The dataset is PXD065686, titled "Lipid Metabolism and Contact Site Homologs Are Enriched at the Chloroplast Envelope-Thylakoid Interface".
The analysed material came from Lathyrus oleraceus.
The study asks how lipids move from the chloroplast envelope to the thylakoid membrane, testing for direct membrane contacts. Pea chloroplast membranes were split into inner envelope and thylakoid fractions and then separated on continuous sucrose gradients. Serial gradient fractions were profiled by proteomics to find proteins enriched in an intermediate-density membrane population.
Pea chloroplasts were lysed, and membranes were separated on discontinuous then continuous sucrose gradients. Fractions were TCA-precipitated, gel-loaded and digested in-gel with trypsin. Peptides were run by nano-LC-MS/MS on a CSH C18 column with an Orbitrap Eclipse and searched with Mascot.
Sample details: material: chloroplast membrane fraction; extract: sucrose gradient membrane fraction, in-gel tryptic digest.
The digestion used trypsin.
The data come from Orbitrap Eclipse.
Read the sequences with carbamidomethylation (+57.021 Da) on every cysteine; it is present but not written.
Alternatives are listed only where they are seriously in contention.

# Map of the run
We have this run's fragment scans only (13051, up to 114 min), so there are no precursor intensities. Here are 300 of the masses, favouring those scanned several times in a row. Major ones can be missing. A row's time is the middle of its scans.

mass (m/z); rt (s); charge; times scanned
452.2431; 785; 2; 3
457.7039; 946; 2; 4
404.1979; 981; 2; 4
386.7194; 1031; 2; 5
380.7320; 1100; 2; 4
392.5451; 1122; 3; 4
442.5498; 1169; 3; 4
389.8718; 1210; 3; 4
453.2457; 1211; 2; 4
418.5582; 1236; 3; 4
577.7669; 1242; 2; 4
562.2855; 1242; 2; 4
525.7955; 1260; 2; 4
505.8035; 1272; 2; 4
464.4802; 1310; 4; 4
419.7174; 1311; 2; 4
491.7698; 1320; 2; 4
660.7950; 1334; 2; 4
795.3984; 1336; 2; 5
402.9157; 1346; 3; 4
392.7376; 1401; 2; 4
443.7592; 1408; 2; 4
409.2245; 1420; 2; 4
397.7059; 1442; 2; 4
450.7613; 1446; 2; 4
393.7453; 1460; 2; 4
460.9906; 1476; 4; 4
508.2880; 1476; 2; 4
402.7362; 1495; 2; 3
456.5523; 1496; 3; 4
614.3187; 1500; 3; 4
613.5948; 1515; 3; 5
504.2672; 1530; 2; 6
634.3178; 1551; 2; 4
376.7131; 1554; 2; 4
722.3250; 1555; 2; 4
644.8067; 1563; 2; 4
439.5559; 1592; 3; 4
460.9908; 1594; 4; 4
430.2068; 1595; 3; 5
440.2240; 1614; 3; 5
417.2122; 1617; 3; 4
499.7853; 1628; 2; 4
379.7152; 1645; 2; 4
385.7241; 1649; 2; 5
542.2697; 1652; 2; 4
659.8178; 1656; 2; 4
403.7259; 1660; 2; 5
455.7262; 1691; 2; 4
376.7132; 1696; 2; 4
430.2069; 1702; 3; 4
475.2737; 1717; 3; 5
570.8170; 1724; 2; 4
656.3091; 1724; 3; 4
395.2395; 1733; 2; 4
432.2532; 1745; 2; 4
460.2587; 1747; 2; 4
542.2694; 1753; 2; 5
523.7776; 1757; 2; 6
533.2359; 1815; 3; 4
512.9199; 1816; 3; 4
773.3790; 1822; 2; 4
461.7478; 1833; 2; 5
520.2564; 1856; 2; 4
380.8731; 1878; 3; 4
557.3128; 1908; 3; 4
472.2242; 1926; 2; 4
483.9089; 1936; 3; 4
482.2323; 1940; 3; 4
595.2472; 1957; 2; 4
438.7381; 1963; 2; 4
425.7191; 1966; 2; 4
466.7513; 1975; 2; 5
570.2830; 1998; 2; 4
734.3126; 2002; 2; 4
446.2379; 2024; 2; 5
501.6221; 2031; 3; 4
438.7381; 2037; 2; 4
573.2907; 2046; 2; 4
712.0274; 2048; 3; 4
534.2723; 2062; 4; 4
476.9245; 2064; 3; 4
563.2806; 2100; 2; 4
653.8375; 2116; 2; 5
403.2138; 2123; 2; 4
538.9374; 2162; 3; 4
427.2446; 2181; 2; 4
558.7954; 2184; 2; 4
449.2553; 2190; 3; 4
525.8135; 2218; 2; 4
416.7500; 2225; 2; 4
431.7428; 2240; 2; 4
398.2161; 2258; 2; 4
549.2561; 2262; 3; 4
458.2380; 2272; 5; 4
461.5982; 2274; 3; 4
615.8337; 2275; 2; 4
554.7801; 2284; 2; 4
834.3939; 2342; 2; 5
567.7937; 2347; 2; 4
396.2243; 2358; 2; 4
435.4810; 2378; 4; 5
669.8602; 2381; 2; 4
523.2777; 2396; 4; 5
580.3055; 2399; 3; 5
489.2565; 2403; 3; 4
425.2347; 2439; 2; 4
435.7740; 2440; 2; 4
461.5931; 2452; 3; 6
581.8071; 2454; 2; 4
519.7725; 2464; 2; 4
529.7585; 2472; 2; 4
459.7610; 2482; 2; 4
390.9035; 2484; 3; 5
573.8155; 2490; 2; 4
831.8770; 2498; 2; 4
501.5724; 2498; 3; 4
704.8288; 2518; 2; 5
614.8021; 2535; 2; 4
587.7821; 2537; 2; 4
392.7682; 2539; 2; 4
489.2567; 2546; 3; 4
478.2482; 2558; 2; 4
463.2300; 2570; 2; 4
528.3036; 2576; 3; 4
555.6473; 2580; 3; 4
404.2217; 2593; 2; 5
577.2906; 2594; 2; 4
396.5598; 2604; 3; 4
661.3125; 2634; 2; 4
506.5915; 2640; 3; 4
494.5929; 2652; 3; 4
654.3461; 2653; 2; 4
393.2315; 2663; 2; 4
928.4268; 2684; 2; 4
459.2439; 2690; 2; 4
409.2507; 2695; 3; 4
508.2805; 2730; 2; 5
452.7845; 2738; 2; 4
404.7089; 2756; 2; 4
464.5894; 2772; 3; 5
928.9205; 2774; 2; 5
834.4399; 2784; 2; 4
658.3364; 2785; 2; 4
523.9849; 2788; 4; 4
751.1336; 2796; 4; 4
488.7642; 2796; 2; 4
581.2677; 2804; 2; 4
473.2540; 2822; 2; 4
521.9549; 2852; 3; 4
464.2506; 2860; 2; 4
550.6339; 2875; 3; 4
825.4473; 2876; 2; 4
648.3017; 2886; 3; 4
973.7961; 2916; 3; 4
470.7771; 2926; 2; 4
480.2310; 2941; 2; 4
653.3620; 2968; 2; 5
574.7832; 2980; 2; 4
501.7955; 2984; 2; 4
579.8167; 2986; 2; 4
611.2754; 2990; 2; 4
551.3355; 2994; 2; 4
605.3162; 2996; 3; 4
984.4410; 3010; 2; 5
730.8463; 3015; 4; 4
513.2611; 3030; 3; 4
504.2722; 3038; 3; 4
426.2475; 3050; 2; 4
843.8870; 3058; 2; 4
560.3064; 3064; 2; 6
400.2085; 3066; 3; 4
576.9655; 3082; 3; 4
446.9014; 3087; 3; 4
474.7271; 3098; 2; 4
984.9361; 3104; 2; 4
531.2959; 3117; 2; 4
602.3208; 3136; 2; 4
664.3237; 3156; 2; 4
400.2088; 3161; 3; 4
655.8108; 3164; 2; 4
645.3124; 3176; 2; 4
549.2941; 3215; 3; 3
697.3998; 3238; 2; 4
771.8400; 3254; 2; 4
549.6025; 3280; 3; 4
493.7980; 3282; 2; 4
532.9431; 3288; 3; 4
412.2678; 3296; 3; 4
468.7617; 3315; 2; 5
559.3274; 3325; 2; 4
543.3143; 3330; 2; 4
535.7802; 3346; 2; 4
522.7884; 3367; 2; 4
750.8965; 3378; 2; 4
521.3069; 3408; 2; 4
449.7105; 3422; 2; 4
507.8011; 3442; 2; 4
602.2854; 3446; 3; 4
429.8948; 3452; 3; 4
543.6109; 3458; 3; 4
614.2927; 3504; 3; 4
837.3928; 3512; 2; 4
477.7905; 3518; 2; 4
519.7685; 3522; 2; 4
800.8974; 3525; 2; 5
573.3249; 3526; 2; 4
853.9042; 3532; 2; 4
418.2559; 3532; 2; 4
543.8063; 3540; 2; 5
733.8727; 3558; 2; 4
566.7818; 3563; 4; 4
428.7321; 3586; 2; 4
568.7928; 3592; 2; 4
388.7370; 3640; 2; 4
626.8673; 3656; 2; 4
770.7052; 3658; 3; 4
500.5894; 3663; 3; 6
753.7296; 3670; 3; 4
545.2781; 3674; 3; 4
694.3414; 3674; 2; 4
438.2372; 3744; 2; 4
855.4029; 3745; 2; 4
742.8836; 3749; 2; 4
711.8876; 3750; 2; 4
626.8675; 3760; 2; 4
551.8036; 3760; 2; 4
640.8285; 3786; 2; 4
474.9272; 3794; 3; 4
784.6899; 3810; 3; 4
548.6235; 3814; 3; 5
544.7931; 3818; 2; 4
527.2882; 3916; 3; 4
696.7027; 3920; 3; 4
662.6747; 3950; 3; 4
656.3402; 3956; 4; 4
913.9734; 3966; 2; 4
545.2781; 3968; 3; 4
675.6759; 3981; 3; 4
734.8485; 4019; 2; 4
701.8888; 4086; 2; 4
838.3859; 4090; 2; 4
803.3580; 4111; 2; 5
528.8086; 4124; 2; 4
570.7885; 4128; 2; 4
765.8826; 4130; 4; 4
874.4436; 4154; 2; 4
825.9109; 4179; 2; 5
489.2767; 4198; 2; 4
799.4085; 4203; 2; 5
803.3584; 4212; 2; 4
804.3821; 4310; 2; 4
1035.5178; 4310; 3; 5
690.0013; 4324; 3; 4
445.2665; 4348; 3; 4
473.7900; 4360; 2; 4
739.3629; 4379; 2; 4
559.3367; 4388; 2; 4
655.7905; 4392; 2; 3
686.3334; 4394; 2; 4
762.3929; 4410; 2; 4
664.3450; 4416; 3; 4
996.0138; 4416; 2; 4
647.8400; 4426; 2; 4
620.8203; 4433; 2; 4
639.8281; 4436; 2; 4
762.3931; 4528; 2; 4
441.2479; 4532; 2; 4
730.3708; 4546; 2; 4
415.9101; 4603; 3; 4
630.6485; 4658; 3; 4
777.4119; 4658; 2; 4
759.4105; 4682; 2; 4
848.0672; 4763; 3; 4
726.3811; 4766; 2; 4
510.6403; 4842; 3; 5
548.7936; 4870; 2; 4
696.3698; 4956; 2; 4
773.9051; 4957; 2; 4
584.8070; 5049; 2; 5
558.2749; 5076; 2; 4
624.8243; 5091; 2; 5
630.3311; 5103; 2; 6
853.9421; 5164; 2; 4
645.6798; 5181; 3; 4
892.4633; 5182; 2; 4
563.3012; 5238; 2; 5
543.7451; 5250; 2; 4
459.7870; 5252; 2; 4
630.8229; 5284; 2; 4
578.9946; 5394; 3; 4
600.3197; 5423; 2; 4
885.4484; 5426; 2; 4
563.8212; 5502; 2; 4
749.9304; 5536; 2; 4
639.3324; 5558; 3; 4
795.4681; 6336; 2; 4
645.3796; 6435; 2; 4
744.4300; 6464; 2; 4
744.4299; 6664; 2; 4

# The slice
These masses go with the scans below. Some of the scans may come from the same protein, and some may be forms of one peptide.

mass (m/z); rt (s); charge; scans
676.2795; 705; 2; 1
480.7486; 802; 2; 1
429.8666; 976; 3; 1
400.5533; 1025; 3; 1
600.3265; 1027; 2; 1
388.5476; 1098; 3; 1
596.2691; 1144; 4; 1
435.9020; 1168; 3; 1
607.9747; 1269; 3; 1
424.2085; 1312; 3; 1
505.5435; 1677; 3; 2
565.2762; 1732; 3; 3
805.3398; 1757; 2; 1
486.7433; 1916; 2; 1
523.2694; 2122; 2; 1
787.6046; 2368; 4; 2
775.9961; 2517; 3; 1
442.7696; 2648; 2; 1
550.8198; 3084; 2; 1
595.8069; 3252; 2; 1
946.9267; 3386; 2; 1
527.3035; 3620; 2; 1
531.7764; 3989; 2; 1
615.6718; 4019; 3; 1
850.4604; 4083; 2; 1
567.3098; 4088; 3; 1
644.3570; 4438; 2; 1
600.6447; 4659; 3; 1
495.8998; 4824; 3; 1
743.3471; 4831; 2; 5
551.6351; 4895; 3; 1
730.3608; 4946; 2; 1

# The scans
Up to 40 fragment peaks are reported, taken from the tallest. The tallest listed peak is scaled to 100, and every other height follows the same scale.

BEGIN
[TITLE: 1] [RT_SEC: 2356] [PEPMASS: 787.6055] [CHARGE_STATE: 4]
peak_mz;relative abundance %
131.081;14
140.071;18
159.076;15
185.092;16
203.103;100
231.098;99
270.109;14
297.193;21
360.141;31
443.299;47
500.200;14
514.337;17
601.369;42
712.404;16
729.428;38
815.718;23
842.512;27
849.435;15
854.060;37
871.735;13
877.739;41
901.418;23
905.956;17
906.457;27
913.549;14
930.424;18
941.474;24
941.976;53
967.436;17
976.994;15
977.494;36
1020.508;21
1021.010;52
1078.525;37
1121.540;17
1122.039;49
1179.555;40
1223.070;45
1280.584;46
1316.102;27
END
Shortlist: {"TEESAADSDSDSAANYKDTM(ox)EALQSAPAKK": "90%"}
Assigned peaks: 443.299 = y4, 514.337 = y5 +A, 601.369 = y6 +S, 729.428 = y7 +Q, 842.512 = y8 +L, 913.549 = y9 +A, 905.956 = y16++, 941.474 = y17++ +A, 976.994 = y18++ +A, 1020.508 = y19++ +S, 1121.540 = y21++ +SD, 231.098 = b2 +TE, 360.141 = b3 +E, 712.404 = y7-NH3, 500.200 = b5-H2O, 203.103 = a2, 131.081 = int. SA-CO, 159.076 = int. SA, 297.193 = int. PAK, 906.457 = y16++ M+1, 941.976 = y17++ M+1

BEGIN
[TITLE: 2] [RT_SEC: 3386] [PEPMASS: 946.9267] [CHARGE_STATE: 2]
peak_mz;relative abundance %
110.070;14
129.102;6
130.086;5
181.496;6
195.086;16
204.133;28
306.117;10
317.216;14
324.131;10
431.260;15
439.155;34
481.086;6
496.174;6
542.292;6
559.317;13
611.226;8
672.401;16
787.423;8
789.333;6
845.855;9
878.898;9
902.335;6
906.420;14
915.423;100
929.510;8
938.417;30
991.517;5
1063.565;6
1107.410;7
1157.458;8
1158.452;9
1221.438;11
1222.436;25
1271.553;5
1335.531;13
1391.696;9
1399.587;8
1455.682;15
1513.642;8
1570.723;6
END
Shortlist: {"HGENGSTM(ox)AGFDIQNIGK selected as M+1": "85%", "other": "15%"}
Assigned peaks: 204.133 = y2 +GK, 317.216 = y3 +I, 431.260 = y4 +N, 559.317 = y5 +Q, 672.401 = y6 +I, 787.423 = y7 +D, 991.517 = y9 +GF, 195.086 = b2 +HG, 324.131 = b3 +E, 129.102 = y1-H2O, 130.086 = y1-NH3, 542.292 = y5-NH3, 306.117 = b3-H2O, 110.070 = immonium H

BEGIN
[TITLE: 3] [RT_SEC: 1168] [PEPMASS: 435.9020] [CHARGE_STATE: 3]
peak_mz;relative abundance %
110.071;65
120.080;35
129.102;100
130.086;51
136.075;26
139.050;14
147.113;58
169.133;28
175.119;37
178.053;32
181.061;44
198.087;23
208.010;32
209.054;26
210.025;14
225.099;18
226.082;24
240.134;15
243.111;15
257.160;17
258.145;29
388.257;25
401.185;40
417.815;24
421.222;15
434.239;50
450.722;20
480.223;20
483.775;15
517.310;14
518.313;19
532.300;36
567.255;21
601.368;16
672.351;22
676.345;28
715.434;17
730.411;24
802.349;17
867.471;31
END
Shortlist: {"QNPVHENVLQK": "99%"}
Assigned peaks: 147.113 = y1 +K, 388.257 = y3 +LQ, 601.368 = y5 +NV, 730.411 = y6 +E, 867.471 = y7 +H, 434.239 = y7++, 483.775 = y8++ +V, 532.300 = y9++ +P, 243.111 = b2 +QN, 129.102 = y1-H2O, 130.086 = y1-NH3, 257.160 = y2-H2O, 258.145 = y2-NH3, 225.099 = b2-H2O, 226.082 = b2-NH3, 421.222 = b4-H2O, 802.349 = b7-NH3, 401.185 = b7-H2O++, 450.722 = b8-H2O++, 480.223 = int. VHEN, 676.345 = int. PVHENV, 110.071 = immonium H

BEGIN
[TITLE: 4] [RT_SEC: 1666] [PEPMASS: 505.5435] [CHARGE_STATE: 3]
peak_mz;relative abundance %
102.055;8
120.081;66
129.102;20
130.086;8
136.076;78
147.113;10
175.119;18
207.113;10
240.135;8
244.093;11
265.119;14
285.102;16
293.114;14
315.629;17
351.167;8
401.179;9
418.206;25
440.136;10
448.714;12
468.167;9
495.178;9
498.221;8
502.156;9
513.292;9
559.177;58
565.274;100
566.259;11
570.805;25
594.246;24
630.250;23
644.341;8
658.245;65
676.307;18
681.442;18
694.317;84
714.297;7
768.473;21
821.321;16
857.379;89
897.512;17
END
Shortlist: {"M(ox)HGCGVYEFNER": "99%"}
Assigned peaks: 175.119 = y1 +R, 418.206 = y3 +NE, 565.274 = y4 +F, 694.317 = y5 +E, 857.379 = y6 +Y, 285.102 = b2 +M(ox)H, 502.156 = b4 +GC, 559.177 = b5 +G, 658.245 = b6 +V, 401.179 = y3-NH3, 676.307 = y5-H2O, 495.178 = b5-CH4SO, 594.246 = b6-CH4SO, 630.250 = a6, 244.093 = int. NE, 265.119 = int. YE-CO, 293.114 = int. YE, 102.055 = immonium E, 120.081 = immonium F, 136.076 = immonium Y

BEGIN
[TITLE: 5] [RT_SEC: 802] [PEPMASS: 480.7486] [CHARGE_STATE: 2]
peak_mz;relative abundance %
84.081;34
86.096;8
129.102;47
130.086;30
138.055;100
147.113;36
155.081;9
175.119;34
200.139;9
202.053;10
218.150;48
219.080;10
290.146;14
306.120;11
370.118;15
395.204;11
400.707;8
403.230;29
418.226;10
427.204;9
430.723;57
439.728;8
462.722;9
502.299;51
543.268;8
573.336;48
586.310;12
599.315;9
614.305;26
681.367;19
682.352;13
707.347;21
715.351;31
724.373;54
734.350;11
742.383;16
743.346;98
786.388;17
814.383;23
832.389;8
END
Shortlist: {"AREWAEAK": "99%"}
Assigned peaks: 147.113 = y1 +K, 218.150 = y2 +A, 418.226 = y4 +AE, 543.268 = b4, 614.305 = b5 +A, 743.346 = b6 +E, 814.383 = b7 +A, 129.102 = y1-H2O, 130.086 = y1-NH3, 200.139 = y2-H2O, 586.310 = a5, 715.351 = a6, 786.388 = a7, 84.081 = immonium K-NH3

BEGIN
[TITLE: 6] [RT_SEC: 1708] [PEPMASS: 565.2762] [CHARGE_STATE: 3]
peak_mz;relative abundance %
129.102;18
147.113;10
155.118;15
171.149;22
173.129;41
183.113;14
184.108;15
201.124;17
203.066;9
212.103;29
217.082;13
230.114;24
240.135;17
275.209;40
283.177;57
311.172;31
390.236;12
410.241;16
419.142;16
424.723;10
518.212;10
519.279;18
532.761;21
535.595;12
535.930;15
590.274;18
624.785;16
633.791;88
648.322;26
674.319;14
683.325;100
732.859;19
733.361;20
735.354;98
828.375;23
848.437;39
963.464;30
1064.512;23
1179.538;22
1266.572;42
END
Shortlist: {"AGTVVSDTDLSEEDKK": "99%"}
Assigned peaks: 147.113 = y1 +K, 275.209 = y2 +K, 390.236 = y3 +D, 519.279 = y4 +E, 648.322 = y5 +E, 735.354 = y6 +S, 848.437 = y7 +L, 424.723 = y7++, 963.464 = y8 +D, 1064.512 = y9 +T, 532.761 = y9++, 1179.538 = y10 +D, 590.274 = y10++, 1266.572 = y11 +S, 633.791 = y11++, 683.325 = y12++ +V, 732.859 = y13++ +V, 230.114 = b3 +AGT, 129.102 = y1-H2O, 624.785 = y11-H2O++, 674.319 = y12-H2O++, 212.103 = b3-H2O, 311.172 = b4-H2O, 410.241 = b5-H2O, 828.375 = b9-H2O, 173.129 = int. TV-CO, 183.113 = int. TV-H2O, 201.124 = int. TV, 203.066 = int. SD, 217.082 = int. DT, 419.142 = int. SDTD, 733.361 = y13++ M+1

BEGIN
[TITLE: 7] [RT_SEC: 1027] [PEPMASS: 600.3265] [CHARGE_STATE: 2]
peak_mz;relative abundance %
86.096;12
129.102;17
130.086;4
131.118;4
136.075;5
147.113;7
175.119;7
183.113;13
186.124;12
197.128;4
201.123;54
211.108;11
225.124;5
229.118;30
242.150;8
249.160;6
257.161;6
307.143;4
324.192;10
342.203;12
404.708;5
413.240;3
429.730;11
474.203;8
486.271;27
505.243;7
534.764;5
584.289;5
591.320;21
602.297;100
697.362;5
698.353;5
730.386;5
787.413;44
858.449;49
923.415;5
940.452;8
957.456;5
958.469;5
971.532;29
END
Shortlist: {"EVLAGKPPTCK": "99%"}
Assigned peaks: 147.113 = y1 +K, 307.143 = y2 +C, 505.243 = y4 +PT, 602.297 = y5 +P, 730.386 = y6 +K, 787.413 = y7 +G, 858.449 = y8 +A, 429.730 = y8++, 971.532 = y9 +L, 486.271 = y9++, 229.118 = b2 +EV, 342.203 = b3 +L, 413.240 = b4 +A, 129.102 = y1-H2O, 130.086 = y1-NH3, 584.289 = y5-H2O, 211.108 = b2-H2O, 324.192 = b3-H2O, 201.123 = a2, 591.320 = precursor-H2O++, 186.124 = int. GK, 242.150 = int. LAG, 257.161 = int. AGK, 86.096 = immonium L/I

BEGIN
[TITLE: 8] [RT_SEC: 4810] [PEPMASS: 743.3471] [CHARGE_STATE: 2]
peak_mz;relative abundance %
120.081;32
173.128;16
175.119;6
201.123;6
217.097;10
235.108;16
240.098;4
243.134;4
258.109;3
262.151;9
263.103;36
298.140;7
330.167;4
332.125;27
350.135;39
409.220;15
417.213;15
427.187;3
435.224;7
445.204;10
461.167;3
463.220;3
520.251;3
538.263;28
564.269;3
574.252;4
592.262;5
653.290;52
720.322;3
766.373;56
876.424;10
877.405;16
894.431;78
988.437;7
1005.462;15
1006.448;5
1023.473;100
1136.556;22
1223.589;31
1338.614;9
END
Shortlist: {"FDSLEQLDEFSR": "99%"}
Assigned peaks: 175.119 = y1 +R, 262.151 = y2 +S, 409.220 = y3 +F, 538.263 = y4 +E, 653.290 = y5 +D, 766.373 = y6 +L, 894.431 = y7 +Q, 1023.473 = y8 +E, 1136.556 = y9 +L, 1223.589 = y10 +S, 1338.614 = y11 +D, 263.103 = b2 +FD, 350.135 = b3 +S, 463.220 = b4 +L, 592.262 = b5 +E, 720.322 = b6 +Q, 520.251 = y4-H2O, 876.424 = y7-H2O, 877.405 = y7-NH3, 1005.462 = y8-H2O, 1006.448 = y8-NH3, 332.125 = b3-H2O, 445.204 = b4-H2O, 574.252 = b5-H2O, 235.108 = a2, 435.224 = a4, 564.269 = a5, 173.128 = int. SL-CO, 201.123 = int. SL, 240.098 = int. EQ-H2O, 243.134 = int. LE, 258.109 = int. EQ, 330.167 = int. SLE, 120.081 = immonium F

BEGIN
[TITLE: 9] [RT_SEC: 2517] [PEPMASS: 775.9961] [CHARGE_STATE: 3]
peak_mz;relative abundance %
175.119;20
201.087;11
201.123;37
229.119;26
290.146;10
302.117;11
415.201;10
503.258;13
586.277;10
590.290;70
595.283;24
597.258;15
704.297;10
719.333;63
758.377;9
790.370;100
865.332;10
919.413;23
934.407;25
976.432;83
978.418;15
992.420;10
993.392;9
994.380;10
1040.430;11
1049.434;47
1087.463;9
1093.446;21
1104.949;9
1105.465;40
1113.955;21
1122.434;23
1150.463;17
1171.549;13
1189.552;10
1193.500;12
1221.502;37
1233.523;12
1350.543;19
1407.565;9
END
Shortlist: no peptide assigned

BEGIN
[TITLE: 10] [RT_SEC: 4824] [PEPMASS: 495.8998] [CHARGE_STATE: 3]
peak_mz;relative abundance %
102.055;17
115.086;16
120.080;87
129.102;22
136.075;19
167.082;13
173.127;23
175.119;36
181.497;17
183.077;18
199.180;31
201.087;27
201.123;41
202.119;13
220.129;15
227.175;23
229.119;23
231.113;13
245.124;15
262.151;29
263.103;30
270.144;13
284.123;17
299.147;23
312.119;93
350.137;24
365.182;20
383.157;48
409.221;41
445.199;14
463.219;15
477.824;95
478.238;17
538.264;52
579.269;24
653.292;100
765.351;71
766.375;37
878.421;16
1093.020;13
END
The same neutral mass as scan 8, in a different charge state and at about the same time. The peaks in common include that scan's b3, b4, y1, y2, y3, y4, y5 and y6.
Shortlist: {"FDSLEQLDEFSR": "99%"}
Assigned peaks: 175.119 = y1 +R, 262.151 = y2 +S, 409.221 = y3 +F, 538.264 = y4 +E, 653.292 = y5 +D, 766.375 = y6 +L, 263.103 = b2 +FD, 350.137 = b3 +S, 463.219 = b4 +L, 245.124 = y2-NH3, 102.055 = immonium E, 120.080 = immonium F

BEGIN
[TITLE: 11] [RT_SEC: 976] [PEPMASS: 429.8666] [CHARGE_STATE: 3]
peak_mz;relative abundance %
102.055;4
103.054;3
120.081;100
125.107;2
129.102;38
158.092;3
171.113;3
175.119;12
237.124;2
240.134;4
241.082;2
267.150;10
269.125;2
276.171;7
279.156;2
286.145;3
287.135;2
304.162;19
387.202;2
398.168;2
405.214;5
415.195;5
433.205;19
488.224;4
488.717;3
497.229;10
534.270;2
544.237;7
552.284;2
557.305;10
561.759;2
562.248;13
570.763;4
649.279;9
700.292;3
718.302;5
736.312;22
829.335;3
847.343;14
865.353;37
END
Shortlist: {"FFKESSEEER": "99%"}
Assigned peaks: 175.119 = y1 +R, 304.162 = y2 +E, 433.205 = y3 +E, 562.248 = y4 +E, 649.279 = y5 +S, 736.312 = y6 +S, 865.353 = y7 +E, 497.229 = y8++ +K, 570.763 = y9++ +F, 552.284 = b4, 158.092 = y1-NH3, 287.135 = y2-NH3, 415.195 = y3-H2O, 544.237 = y4-H2O, 718.302 = y6-H2O, 847.343 = y7-H2O, 488.224 = y8-H2O++, 488.717 = y8-NH3++, 561.759 = y9-H2O++, 534.270 = b4-H2O, 267.150 = a2, 276.171 = int. FK, 387.202 = int. FKE-H2O, 405.214 = int. FKE, 102.055 = immonium E, 120.081 = immonium F

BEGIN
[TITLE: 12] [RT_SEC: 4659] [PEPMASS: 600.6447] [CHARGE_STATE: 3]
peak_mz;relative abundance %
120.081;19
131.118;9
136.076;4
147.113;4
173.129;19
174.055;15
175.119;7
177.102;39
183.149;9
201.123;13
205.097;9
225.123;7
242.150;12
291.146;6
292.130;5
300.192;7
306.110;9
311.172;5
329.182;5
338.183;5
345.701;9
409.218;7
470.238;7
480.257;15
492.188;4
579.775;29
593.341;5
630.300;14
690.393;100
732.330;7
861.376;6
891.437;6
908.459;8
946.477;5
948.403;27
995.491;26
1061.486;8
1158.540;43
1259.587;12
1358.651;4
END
Shortlist: {"LQSIVTPLSEFDHADK": "99%"}
Assigned peaks: 147.113 = y1 +K, 470.238 = y4 +HAD, 732.330 = y6 +FD, 861.376 = y7 +E, 948.403 = y8 +S, 1061.486 = y9 +L, 1158.540 = y10 +P, 579.775 = y10++, 1259.587 = y11 +T, 630.300 = y11++, 1358.651 = y12 +V, 242.150 = b2 +LQ, 329.182 = b3 +S, 225.123 = b2-NH3, 311.172 = b3-H2O, 300.192 = int. SIV, 120.081 = immonium F

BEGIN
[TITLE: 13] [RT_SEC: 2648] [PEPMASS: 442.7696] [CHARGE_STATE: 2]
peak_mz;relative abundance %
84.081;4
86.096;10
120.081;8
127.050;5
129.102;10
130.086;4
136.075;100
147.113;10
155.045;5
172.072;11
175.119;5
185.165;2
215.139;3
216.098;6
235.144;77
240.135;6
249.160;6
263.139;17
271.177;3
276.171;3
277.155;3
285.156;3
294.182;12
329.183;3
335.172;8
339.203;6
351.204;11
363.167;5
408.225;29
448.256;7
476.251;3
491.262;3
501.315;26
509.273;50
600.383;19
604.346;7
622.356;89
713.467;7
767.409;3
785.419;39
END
Shortlist: {"GNLVNVIR": "90%"}
Assigned peaks: 175.119 = y1 +R, 501.315 = y4 +NVI, 600.383 = y5 +V, 713.467 = y6 +L, 172.072 = b2 +GN, 285.156 = b3 +L, 271.177 = y2-NH3, 155.045 = b2-NH3, 86.096 = immonium L/I
Likely interfering peptide: VYLTGGFK, 2+, precursor 442.75. Ions: 147.113 = y1, 263.139 = b2, 294.182 = y2, 351.204 = y3, 408.225 = y4, 509.273 = y5, 622.356 = y6, 785.419 = y7

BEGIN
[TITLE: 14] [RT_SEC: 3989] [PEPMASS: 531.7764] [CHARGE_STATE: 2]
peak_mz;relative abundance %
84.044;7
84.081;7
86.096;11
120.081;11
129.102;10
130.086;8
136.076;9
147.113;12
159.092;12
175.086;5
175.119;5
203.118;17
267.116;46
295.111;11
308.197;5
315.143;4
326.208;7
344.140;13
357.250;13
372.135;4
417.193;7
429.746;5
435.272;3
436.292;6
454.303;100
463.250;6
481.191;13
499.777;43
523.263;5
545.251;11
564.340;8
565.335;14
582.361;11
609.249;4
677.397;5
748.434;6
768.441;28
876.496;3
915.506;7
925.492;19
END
Shortlist: {"M(ox)FWQPPLK": "99%"}
Assigned peaks: 147.113 = y1 +K, 357.250 = y3 +PL, 454.303 = y4 +P, 582.361 = y5 +Q, 768.441 = y6 +W, 915.506 = y7 +F, 295.111 = b2 +M(ox)F, 481.191 = b3 +W, 609.249 = b4 +Q, 129.102 = y1-H2O, 130.086 = y1-NH3, 436.292 = y4-H2O, 565.335 = y5-NH3, 417.193 = b3-CH4SO, 545.251 = b4-CH4SO, 267.116 = a2, 499.777 = precursor-CH4SO++, 523.263 = precursor-NH3++, 308.197 = int. PPL, 315.143 = int. WQ, 84.044 = immonium Q-NH3, 84.081 = immonium K-NH3, 86.096 = immonium L/I, 120.081 = immonium F, 159.092 = immonium W

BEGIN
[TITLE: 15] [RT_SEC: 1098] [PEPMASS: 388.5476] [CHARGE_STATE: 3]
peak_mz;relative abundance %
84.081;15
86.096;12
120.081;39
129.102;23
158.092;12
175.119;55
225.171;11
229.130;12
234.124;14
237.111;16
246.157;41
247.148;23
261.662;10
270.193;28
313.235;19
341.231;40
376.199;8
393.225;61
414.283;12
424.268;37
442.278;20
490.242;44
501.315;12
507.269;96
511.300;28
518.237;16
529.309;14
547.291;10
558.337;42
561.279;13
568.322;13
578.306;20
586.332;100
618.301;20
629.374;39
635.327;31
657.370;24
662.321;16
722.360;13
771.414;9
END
Shortlist: {"RLATSGANFAR": "99%"}
Assigned peaks: 175.119 = y1 +R, 246.157 = y2 +A, 393.225 = y3 +F, 507.269 = y4 +N, 578.306 = y5 +A, 635.327 = y6 +G, 722.360 = y7 +S, 270.193 = b2 +RL, 341.231 = b3 +A, 442.278 = b4 +T, 529.309 = b5 +S, 586.332 = b6 +G, 657.370 = b7 +A, 771.414 = b8 +N, 158.092 = y1-NH3, 229.130 = y2-NH3, 376.199 = y3-NH3, 490.242 = y4-NH3, 561.279 = y5-NH3, 618.301 = y6-NH3, 424.268 = b4-H2O, 511.300 = b5-H2O, 568.322 = b6-H2O, 313.235 = a3, 414.283 = a4, 501.315 = a5, 558.337 = a6, 629.374 = a7, 86.096 = immonium L/I, 120.081 = immonium F

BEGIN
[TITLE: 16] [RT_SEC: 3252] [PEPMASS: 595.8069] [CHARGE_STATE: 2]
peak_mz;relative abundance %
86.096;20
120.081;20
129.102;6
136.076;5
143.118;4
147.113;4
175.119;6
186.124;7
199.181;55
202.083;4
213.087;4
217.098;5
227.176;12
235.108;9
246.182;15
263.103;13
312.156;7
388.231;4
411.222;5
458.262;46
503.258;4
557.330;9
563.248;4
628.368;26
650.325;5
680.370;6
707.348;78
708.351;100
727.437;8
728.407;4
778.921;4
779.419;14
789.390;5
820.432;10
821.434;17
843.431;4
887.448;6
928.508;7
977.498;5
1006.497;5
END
Shortlist: {"FDSNVAVPDVK": "99%"}
Assigned peaks: 147.113 = y1 +K, 246.182 = y2 +V, 458.262 = y4 +PD, 557.330 = y5 +V, 628.368 = y6 +A, 727.437 = y7 +V, 928.508 = y9 +SN, 263.103 = b2 +FD, 563.248 = b5 +SNV, 129.102 = y1-H2O, 235.108 = a2, 312.156 = int. VPD, 411.222 = int. VPDV, 120.081 = immonium F

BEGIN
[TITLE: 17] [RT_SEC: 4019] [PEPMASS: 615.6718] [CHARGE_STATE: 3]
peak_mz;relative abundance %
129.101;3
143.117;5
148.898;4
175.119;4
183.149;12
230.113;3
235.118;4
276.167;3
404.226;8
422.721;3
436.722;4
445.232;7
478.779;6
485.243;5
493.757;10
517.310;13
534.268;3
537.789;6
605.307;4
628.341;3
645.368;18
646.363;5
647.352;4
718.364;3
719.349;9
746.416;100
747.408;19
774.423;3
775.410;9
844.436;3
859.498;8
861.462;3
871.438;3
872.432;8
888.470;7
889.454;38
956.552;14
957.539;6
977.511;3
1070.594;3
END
Shortlist: {"GLPHQ(deam)IQNPITQIQTR": "90%"}
Assigned peaks: 175.119 = y1 +R, 276.167 = y2 +T, 404.226 = y3 +Q, 517.310 = y4 +I, 645.368 = y5 +Q, 746.416 = y6 +T, 859.498 = y7 +I, 956.552 = y8 +P, 478.779 = y8++, 1070.594 = y9 +N, 534.268 = b5, 647.352 = b6 +I, 775.410 = b7 +Q, 889.454 = b8 +N, 445.232 = b8++, 493.757 = b9++ +P, 628.341 = y5-NH3, 871.438 = b8-H2O, 872.432 = b8-NH3, 485.243 = b9-NH3++, 143.117 = a2, 861.462 = a8, 230.113 = int. TQ, 235.118 = int. PH, 605.307 = int. PHQ(deam)IQ, 719.349 = int. PHQ(deam)IQN

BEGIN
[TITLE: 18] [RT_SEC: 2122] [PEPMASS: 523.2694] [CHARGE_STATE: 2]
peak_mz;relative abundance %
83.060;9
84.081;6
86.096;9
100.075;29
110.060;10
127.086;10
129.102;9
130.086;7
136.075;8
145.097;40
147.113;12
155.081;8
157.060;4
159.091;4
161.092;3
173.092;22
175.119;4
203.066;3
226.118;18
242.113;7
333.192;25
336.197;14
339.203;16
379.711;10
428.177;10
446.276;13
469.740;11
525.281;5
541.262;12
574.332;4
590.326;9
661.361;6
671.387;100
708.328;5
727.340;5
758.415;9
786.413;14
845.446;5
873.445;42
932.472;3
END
Shortlist: {"ATSDPQIWK": "99%"}
Assigned peaks: 147.113 = y1 +K, 333.192 = y2 +W, 446.276 = y3 +I, 574.332 = y4 +Q, 671.387 = y5 +P, 336.197 = y5++, 786.413 = y6 +D, 873.445 = y7 +S, 173.092 = b2 +AT, 129.102 = y1-H2O, 130.086 = y1-NH3, 155.081 = b2-H2O, 242.113 = b3-H2O, 145.097 = a2, 203.066 = int. SD, 226.118 = int. PQ, 339.203 = int. PQI, 428.177 = int. SDPQ, 525.281 = int. PQIW, 84.081 = immonium K-NH3, 86.096 = immonium L/I, 159.091 = immonium W

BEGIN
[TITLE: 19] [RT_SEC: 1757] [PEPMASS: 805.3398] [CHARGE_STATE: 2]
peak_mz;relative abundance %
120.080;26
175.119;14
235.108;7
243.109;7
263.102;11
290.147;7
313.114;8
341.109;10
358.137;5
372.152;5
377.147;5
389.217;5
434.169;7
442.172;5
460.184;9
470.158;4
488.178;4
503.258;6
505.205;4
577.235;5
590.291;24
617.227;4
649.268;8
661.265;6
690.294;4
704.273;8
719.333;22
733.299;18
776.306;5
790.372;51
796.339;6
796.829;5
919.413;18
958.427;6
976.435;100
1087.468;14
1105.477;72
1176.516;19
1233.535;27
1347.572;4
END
Shortlist: {"FDNGAEGEAESNVDR": "99%"}
Assigned peaks: 175.119 = y1 +R, 290.147 = y2 +D, 389.217 = y3 +V, 503.258 = y4 +N, 590.291 = y5 +S, 719.333 = y6 +E, 790.372 = y7 +A, 919.413 = y8 +E, 976.435 = y9 +G, 1105.477 = y10 +E, 1176.516 = y11 +A, 1233.535 = y12 +G, 1347.572 = y13 +N, 263.102 = b2 +FD, 377.147 = b3 +N, 434.169 = b4 +G, 505.205 = b5 +A, 958.427 = y9-H2O, 1087.468 = y10-H2O, 488.178 = b5-NH3, 617.227 = b6-NH3, 235.108 = a2, 796.339 = precursor-H2O++, 796.829 = precursor-NH3++, 243.109 = int. NGA, 358.137 = int. DNGA, 372.152 = int. NGAE, 120.080 = immonium F

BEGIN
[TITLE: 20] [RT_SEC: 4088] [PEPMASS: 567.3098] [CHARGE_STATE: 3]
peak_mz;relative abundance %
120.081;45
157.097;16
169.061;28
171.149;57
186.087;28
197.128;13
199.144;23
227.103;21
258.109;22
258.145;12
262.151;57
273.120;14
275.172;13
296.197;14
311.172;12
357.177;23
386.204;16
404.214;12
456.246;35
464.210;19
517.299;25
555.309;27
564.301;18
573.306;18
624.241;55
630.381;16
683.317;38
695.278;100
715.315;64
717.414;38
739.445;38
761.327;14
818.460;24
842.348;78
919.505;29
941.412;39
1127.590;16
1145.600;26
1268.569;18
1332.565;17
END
Shortlist: {"VVEGAVPETTSLLEQK": "99%"}
Assigned peaks: 275.172 = y2 +QK, 404.214 = y3 +E, 517.299 = y4 +L, 630.381 = y5 +L, 717.414 = y6 +S, 818.460 = y7 +T, 919.505 = y8 +T, 1145.600 = y10 +PE, 573.306 = y10++, 199.144 = b2 +VV, 456.246 = b5 +EGA, 555.309 = b6 +V, 258.145 = y2-NH3, 386.204 = y3-H2O, 1127.590 = y10-H2O, 564.301 = y10-H2O++, 171.149 = a2, 258.109 = int. EGA, 357.177 = int. VEGA
Likely interfering peptide: GQSPPFM(ox)VFACSDSR, 3+, precursor 567.92. Ions: 186.087 = b2, 262.151 = y2, 273.120 = b3, 464.210 = y4, 624.241 = y5, 695.278 = y6, 761.327 = b7, 842.348 = y7, 941.412 = y8, 1332.565 = y11

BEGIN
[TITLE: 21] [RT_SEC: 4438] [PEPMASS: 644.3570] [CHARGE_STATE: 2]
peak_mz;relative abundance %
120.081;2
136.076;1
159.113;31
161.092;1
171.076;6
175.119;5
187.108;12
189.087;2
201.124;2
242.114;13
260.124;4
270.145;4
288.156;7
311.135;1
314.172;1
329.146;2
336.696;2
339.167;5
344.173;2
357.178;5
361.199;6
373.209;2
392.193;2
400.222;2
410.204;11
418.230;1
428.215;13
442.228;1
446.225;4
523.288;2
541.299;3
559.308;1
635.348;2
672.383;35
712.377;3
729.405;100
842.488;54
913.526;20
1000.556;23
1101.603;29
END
Shortlist: {"SVTSALGPTIWR": "99%"}
Assigned peaks: 175.119 = y1 +R, 361.199 = y2 +W, 672.383 = y5 +PTI, 729.405 = y6 +G, 842.488 = y7 +L, 913.526 = y8 +A, 1000.556 = y9 +S, 1101.603 = y10 +T, 187.108 = b2 +SV, 288.156 = b3 +T, 446.225 = b5 +SA, 559.308 = b6 +L, 344.173 = y2-NH3, 712.377 = y6-NH3, 270.145 = b3-H2O, 357.178 = b4-H2O, 428.215 = b5-H2O, 541.299 = b6-H2O, 159.113 = a2, 418.230 = a5, 635.348 = precursor-H2O++, 161.092 = int. TS-CO, 171.076 = int. TS-H2O, 189.087 = int. TS, 201.124 = int. VT, 242.114 = int. TSA-H2O, 260.124 = int. TSA, 373.209 = int. TSAL

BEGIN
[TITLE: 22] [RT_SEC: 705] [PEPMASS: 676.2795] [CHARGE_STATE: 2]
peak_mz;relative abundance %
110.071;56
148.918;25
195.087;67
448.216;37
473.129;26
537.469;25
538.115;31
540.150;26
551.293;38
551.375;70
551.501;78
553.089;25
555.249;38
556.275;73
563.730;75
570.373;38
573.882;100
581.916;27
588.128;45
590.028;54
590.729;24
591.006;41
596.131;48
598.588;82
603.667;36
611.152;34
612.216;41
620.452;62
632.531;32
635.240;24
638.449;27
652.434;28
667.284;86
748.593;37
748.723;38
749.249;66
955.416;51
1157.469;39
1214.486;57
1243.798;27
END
Shortlist: {"HGSDTGAYDSEGR": "90%"}
Assigned peaks: 448.216 = y4, 955.416 = y9, 1157.469 = y11 +SD, 1214.486 = y12 +G, 195.087 = b2 +HG, 110.071 = immonium H

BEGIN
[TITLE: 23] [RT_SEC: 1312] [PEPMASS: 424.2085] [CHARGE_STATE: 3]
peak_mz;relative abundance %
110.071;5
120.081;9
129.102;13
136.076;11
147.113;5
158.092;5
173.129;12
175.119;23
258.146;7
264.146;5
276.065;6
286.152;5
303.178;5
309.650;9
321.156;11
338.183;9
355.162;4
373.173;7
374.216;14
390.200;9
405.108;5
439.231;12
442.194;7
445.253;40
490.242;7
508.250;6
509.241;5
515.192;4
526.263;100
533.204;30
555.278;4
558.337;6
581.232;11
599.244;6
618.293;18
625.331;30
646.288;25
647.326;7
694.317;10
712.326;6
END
Shortlist: {"KEDCIVSTYR": "99%"}
Assigned peaks: 175.119 = y1 +R, 338.183 = y2 +Y, 439.231 = y3 +T, 526.263 = y4 +S, 625.331 = y5 +V, 258.146 = b2 +KE, 373.173 = b3 +D, 533.204 = b4 +C, 646.288 = b5 +I, 158.092 = y1-NH3, 321.156 = y2-NH3, 508.250 = y4-H2O, 509.241 = y4-NH3, 355.162 = b3-H2O, 515.192 = b4-H2O, 618.293 = a5, 276.065 = int. DC, 405.108 = int. EDC, 136.076 = immonium Y
Likely interfering peptide: DATHSSLIAAQR, 3+, precursor 423.89. Ions: 303.178 = y2, 374.216 = y3, 445.253 = y4, 558.337 = y5, 599.244 = b6, 712.326 = b7

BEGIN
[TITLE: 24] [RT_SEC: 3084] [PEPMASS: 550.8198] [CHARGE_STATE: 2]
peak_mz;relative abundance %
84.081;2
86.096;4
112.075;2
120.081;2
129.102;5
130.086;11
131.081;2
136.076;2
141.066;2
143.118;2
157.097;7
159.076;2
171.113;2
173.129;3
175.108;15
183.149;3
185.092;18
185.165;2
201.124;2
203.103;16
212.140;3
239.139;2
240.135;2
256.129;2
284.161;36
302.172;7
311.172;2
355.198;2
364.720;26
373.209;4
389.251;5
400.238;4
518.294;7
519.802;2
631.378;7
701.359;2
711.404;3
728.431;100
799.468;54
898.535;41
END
Shortlist: {"TTVAPLETIR": "99%"}
Assigned peaks: 389.251 = y3 +TIR, 518.294 = y4 +E, 631.378 = y5 +L, 728.431 = y6 +P, 364.720 = y6++, 799.468 = y7 +A, 400.238 = y7++, 898.535 = y8 +V, 203.103 = b2 +TT, 302.172 = b3 +V, 373.209 = b4 +A, 711.404 = y6-NH3, 185.092 = b2-H2O, 284.161 = b3-H2O, 355.198 = b4-H2O, 175.108 = a2, 143.118 = int. VA-CO, 171.113 = int. VA, 173.129 = int. TV-CO, 201.124 = int. TV, 86.096 = immonium L/I

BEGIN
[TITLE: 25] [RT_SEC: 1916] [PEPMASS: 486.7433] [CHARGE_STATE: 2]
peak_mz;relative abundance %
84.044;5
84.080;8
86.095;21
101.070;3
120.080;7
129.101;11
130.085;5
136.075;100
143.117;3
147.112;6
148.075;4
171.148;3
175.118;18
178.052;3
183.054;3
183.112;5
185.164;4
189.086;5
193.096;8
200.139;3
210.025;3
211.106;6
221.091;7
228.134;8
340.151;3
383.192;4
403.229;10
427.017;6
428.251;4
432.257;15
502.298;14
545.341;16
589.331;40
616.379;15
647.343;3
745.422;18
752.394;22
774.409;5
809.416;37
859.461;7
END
Shortlist: {"YGYSVVER": "99%"}
Assigned peaks: 175.118 = y1 +R, 403.229 = y3 +VE, 502.298 = y4 +V, 589.331 = y5 +S, 752.394 = y6 +Y, 809.416 = y7 +G, 221.091 = b2 +YG, 193.096 = a2, 84.044 = immonium E-H2O, 136.075 = immonium Y

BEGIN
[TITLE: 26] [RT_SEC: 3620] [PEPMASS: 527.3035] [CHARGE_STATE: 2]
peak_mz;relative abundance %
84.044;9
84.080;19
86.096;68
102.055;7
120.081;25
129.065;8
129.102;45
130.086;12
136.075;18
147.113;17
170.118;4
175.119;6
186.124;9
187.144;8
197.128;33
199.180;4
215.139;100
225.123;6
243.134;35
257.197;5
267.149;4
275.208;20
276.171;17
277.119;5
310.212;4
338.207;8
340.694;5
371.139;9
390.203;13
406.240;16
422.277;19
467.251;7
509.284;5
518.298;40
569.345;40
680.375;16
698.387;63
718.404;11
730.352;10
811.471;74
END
Shortlist: {"EIIEFFKK": "99%"}
Assigned peaks: 147.113 = y1 +K, 275.208 = y2 +K, 422.277 = y3 +F, 569.345 = y4 +F, 698.387 = y5 +E, 811.471 = y6 +I, 406.240 = y6++, 243.134 = b2 +EI, 129.102 = y1-H2O, 130.086 = y1-NH3, 257.197 = y2-H2O, 680.375 = y5-H2O, 340.694 = y5-H2O++, 225.123 = b2-H2O, 338.207 = b3-H2O, 467.251 = b4-H2O, 102.055 = a1, 215.139 = a2, 518.298 = precursor-H2O++, 276.171 = int. FK, 277.119 = int. EF, 390.203 = int. IEF, 84.044 = immonium E-H2O, 84.080 = immonium K-NH3, 86.096 = immonium L/I, 120.081 = immonium F

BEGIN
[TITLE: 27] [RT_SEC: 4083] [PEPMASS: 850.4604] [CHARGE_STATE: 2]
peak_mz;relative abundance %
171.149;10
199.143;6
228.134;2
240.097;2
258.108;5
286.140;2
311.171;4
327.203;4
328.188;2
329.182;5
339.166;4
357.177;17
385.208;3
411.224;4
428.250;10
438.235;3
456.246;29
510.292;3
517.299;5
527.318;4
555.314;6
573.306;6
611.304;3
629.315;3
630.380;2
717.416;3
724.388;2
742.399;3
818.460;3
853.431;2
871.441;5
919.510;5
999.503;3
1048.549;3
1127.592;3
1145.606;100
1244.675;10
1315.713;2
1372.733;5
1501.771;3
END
Same neutral mass as scan 20, at another charge and at about the same time. Recurring here: scan 20's b6, y4, y5, y6, y7, y8, y10 and y10++.
Shortlist: {"VVEGAVPETTSLLEQK": "99%"}
Assigned peaks: 517.299 = y4, 630.380 = y5 +L, 717.416 = y6 +S, 818.460 = y7 +T, 919.510 = y8 +T, 1048.549 = y9 +E, 1145.606 = y10 +P, 573.306 = y10++, 1244.675 = y11 +V, 1315.713 = y12 +A, 1372.733 = y13 +G, 1501.771 = y14 +E, 199.143 = b2 +VV, 328.188 = b3 +E, 385.208 = b4 +G, 456.246 = b5 +A, 555.314 = b6 +V, 1127.592 = y10-H2O, 438.235 = b5-H2O, 171.149 = a2, 428.250 = a5, 527.318 = a6, 228.134 = int. GAV, 240.097 = int. EQ-H2O, 258.108 = int. EQ, 286.140 = int. VEG, 357.177 = int. VEGA, 629.315 = int. PETTSL

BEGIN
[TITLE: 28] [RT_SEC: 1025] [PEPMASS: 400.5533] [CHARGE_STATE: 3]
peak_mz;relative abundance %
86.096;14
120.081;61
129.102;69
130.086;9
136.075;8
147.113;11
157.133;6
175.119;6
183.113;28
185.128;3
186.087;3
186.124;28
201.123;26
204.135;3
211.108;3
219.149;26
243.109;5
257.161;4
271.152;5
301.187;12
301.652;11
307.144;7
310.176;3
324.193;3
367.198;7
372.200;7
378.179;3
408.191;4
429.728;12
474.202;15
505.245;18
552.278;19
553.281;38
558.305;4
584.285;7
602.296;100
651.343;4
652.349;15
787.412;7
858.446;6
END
Same neutral mass as scan 7, at another charge and at about the same time. Recurring here: that scan's y1, y2, y4, y5, y7, y8 and y8++.
Shortlist: {"EVLAGKPPTCK": "99%"}
Assigned peaks: 147.113 = y1 +K, 307.144 = y2 +C, 408.191 = y3 +T, 505.245 = y4 +P, 602.296 = y5 +P, 301.652 = y5++, 787.412 = y7 +GK, 858.446 = y8 +A, 429.728 = y8++, 129.102 = y1-H2O, 130.086 = y1-NH3, 584.285 = y5-H2O, 211.108 = b2-H2O, 324.193 = b3-H2O, 201.123 = a2, 257.161 = int. AGK, 86.096 = immonium L/I

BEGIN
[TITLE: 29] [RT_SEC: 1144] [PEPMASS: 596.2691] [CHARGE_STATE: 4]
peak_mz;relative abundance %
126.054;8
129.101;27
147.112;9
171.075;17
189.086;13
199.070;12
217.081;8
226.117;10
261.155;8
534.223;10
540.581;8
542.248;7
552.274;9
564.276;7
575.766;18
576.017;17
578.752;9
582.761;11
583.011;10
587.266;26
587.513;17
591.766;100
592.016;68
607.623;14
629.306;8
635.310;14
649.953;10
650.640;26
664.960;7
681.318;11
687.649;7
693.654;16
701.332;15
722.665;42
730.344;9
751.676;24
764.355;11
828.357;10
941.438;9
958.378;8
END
Shortlist: {"ESSEEEREHAEKLM(ox)EYQNK": "99%"}
Assigned peaks: 147.112 = y1 +K, 261.155 = y2 +N, 552.274 = y4 +YQ, 681.318 = y5 +E, 828.357 = y6 +M(ox), 941.438 = y7 +L, 635.310 = y10++ +AEK, 607.623 = y14+++, 650.640 = y15+++ +E, 693.654 = y16+++ +E, 722.665 = y17+++ +S, 542.248 = y17++++, 751.676 = y18+++ +S, 217.081 = b2 +ES, 129.101 = y1-H2O, 764.355 = y6-CH4SO, 199.070 = b2-H2O, 958.378 = b8-H2O, 189.086 = a2, 591.766 = precursor-H2O++++, 592.016 = precursor-NH3++++

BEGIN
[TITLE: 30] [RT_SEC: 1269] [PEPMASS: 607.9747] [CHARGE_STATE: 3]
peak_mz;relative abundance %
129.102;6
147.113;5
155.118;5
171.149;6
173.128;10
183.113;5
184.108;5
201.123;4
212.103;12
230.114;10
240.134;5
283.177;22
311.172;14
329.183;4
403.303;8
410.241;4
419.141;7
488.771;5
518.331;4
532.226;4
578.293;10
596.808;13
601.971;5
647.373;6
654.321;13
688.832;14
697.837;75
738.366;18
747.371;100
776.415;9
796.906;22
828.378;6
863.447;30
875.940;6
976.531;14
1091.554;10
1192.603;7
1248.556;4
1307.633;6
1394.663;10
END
Compared with scan 6, this peptide measures about 128.10 Da heavier. Recurring here: that scan's b3 and y1. Shifted by that mass: scan 6's y2 to 403.303 (y3 here), y3 to 518.331 (y4 here), y4 to 647.373 (y5 here), y5 to 776.415 (y6 here), y6 to 863.447 (y7 here).
Shortlist: {"AGTVVSDTDLSEEDKKK": "99%"}
Assigned peaks: 147.113 = y1 +K, 403.303 = y3 +KK, 518.331 = y4 +D, 647.373 = y5 +E, 776.415 = y6 +E, 863.447 = y7 +S, 976.531 = y8 +L, 488.771 = y8++, 1091.554 = y9 +D, 1192.603 = y10 +T, 596.808 = y10++, 1307.633 = y11 +D, 654.321 = y11++, 1394.663 = y12 +S, 697.837 = y12++, 747.371 = y13++ +V, 796.906 = y14++ +V, 875.940 = y16++ +GT, 230.114 = b3 +AGT, 329.183 = b4 +V, 129.102 = y1-H2O, 688.832 = y12-H2O++, 738.366 = y13-H2O++, 212.103 = b3-H2O, 311.172 = b4-H2O, 410.241 = b5-H2O, 828.378 = b9-H2O, 601.971 = precursor-H2O+++, 173.128 = int. TV-CO, 183.113 = int. TV-H2O, 201.123 = int. TV, 419.141 = int. SDTD

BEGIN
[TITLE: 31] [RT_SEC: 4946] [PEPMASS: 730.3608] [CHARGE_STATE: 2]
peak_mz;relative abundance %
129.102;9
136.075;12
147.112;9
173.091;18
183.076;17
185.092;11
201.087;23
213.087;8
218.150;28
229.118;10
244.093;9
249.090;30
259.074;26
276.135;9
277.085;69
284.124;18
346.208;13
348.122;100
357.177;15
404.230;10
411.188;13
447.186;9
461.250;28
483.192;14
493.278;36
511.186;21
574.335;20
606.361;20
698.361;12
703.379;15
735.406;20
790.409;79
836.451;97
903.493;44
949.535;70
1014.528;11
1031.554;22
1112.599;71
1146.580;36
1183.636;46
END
Shortlist: {"M(ox)EAYITEIFQAK": "99%"}
Assigned peaks: 147.112 = y1 +K, 218.150 = y2 +A, 346.208 = y3 +Q, 493.278 = y4 +F, 606.361 = y5 +I, 735.406 = y6 +E, 836.451 = y7 +T, 949.535 = y8 +I, 1112.599 = y9 +Y, 1183.636 = y10 +A, 277.085 = b2 +M(ox)E, 348.122 = b3 +A, 511.186 = b4 +Y, 129.102 = y1-H2O, 213.087 = b2-CH4SO, 259.074 = b2-H2O, 284.124 = b3-CH4SO, 447.186 = b4-CH4SO, 249.090 = a2, 483.192 = a4, 698.361 = precursor-CH4SO++, 173.091 = int. EA-CO, 183.076 = int. EA-H2O, 201.087 = int. EA, 276.135 = int. FQ, 136.075 = immonium Y

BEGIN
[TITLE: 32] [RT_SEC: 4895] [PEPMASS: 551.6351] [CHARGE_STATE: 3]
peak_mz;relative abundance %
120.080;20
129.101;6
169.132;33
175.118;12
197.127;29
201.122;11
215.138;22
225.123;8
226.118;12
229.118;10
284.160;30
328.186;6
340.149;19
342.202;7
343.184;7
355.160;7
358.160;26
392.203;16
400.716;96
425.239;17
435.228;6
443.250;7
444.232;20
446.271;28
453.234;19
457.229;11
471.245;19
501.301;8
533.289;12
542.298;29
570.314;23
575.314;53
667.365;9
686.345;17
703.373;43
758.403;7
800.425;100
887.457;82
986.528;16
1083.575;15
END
Shortlist: {"ELDLVPVSPQESLAR": "99%"}
Assigned peaks: 175.118 = y1 +R, 446.271 = y4 +SLA, 575.314 = y5 +E, 703.373 = y6 +Q, 800.425 = y7 +P, 400.716 = y7++, 887.457 = y8 +S, 444.232 = y8++, 986.528 = y9 +V, 1083.575 = y10 +P, 542.298 = y10++, 358.160 = b3 +ELD, 471.245 = b4 +L, 570.314 = b5 +V, 667.365 = b6 +P, 686.345 = y6-NH3, 343.184 = y6-H2O++, 392.203 = y7-NH3++, 435.228 = y8-H2O++, 533.289 = y10-H2O++, 225.123 = b2-H2O, 340.149 = b3-H2O, 453.234 = b4-H2O, 215.138 = a2, 443.250 = a4, 169.132 = int. VP-CO, 197.127 = int. VP, 201.122 = int. SL, 226.118 = int. PQ, 229.118 = int. LD, 284.160 = int. PVS, 328.186 = int. DLV, 342.202 = int. LDL, 355.160 = int. PQE, 425.239 = int. DLVP

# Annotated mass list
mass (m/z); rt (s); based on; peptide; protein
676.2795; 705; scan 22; HGSDTGAYDSEGR; Peroxygenase 5 (A0A9D5A3Y6)
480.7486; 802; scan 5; AREWAEAK; Protein TIC 100 (A0A9D4X3G5)
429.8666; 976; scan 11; FFKESSEEER; Ferritin (A0A9D4Y7B2)
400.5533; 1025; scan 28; EVLAGKPPTCK; aspartate-semialdehyde dehydrogenase (A0A9D4VFF3)
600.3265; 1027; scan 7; EVLAGKPPTCK; aspartate-semialdehyde dehydrogenase (A0A9D4VFF3)
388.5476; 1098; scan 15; RLATSGANFAR; Photosystem I reaction center subunit N, chloroplastic (A0A9D4WLL5)
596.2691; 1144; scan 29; ESSEEEREHAEKLM(ox)EYQNK; a variant or close relative of Ferritin (A0A9D4Y7B2)
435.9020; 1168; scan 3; QNPVHENVLQK; Peroxygenase 5 (A0A9D5A3Y6)
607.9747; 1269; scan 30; AGTVVSDTDLSEEDKKK; AIG1-type G domain-containing protein (A0A9D4VKW4)
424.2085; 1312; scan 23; KEDCIVSTYR; Pyruvate dehydrogenase E1 component subunit alpha (A0A9D4XLG9)
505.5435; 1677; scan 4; M(ox)HGCGVYEFNER; Protein TIC 100 (A0A9D4X3G5)
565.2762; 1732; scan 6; AGTVVSDTDLSEEDKK; AIG1-type G domain-containing protein (A0A9D4VKW4)
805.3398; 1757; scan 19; FDNGAEGEAESNVDR; AIG1-type G domain-containing protein (A0A9D4VKW4)
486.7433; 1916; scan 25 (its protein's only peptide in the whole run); YGYSVVER; Variant 3 (A0A9D5BBG9) (rests on one peptide)
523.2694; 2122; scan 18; ATSDPQIWK; Pyruvate dehydrogenase E1 component subunit alpha (A0A9D4XLG9)
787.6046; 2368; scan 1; TEESAADSDSDSAANYKDTM(ox)EALQSAPAKK; Protein TIC 100 (A0A9D4X3G5)
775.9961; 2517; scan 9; unlabelled; -
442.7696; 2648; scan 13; GNLVNVIR; Adenine nucleotide transporter bt1 (A0A9D4WKY1)
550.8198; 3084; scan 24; TTVAPLETIR; Adenine nucleotide transporter bt1 (A0A9D4WKY1)
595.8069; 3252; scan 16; FDSNVAVPDVK; Enoyl reductase (ER) domain-containing protein (A0A9D4XEI3)
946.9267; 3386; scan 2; HGENGSTM(ox)AGFDIQNIGK selected as M+1; AIG1-type G domain-containing protein (A0A9D4VKW4)
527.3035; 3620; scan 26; EIIEFFKK; Nuclear transport factor 2 domain-containing protein (A0A9D4Y338)
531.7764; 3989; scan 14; M(ox)FWQPPLK; Protein TIC 100 (A0A9D4X3G5)
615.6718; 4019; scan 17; GLPHQ(deam)IQNPITQIQTR; SAM domain-containing protein (A0A9D4WM32)
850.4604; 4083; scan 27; VVEGAVPETTSLLEQK; Aldehyde dehydrogenase (A0A9D4ZSW1)
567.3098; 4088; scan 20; VVEGAVPETTSLLEQK; Aldehyde dehydrogenase (A0A9D4ZSW1)
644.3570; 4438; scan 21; SVTSALGPTIWR; AIG1-type G domain-containing protein (A0A9D4VKW4)
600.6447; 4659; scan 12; LQSIVTPLSEFDHADK; Ferritin (A0A9D4Y7B2)
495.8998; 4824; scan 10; FDSLEQLDEFSR; psbE
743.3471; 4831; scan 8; FDSLEQLDEFSR; psbE
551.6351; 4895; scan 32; ELDLVPVSPQESLAR; Ferritin (A0A9D4Y7B2)
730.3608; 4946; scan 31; M(ox)EAYITEIFQAK; Aldehyde dehydrogenase (A0A9D4ZSW1)

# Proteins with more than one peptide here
- Scans 1, 4, 5 and 14: 4 peptides of Protein TIC 100 (KIW84_057159, A0A9D4X3G5). These scans cover residues 52-81, 331-342, 520-527 and 568-575 of its 829 residues.
- Scans 2, 6, 19, 21 and 30: 5 peptides of AIG1-type G domain-containing protein (KIW84_071688, A0A9D4VKW4). These scans cover residues 523-537, 741-757, 934-945 and 1280-1297 of its 1467 residues.
- Scans 3 and 22: 2 peptides of Peroxygenase 5 (KIW84_061258, A0A9D5A3Y6). These scans cover residues 25-35 and 104-116 of its 207 residues.
- Scans 11, 12, 29 and 32: 4 peptides of Ferritin (KIW84_021039, A0A9D4Y7B2) or of its close relatives.
- Scans 13 and 24: 2 peptides of Adenine nucleotide transporter bt1 (KIW84_051024, A0A9D4WKY1). These scans cover residues 129-138 and 169-176 of its 395 residues.
- Scans 18 and 23: 2 peptides of Pyruvate dehydrogenase E1 component subunit alpha (KIW84_045578, A0A9D4XLG9). These scans cover residues 137-146 and 272-280 of its 433 residues.
- Scans 20, 27 and 31: 2 peptides of Aldehyde dehydrogenase (KIW84_071226, A0A9D4ZSW1). These scans cover residues 126-137 and 234-249 of its 546 residues.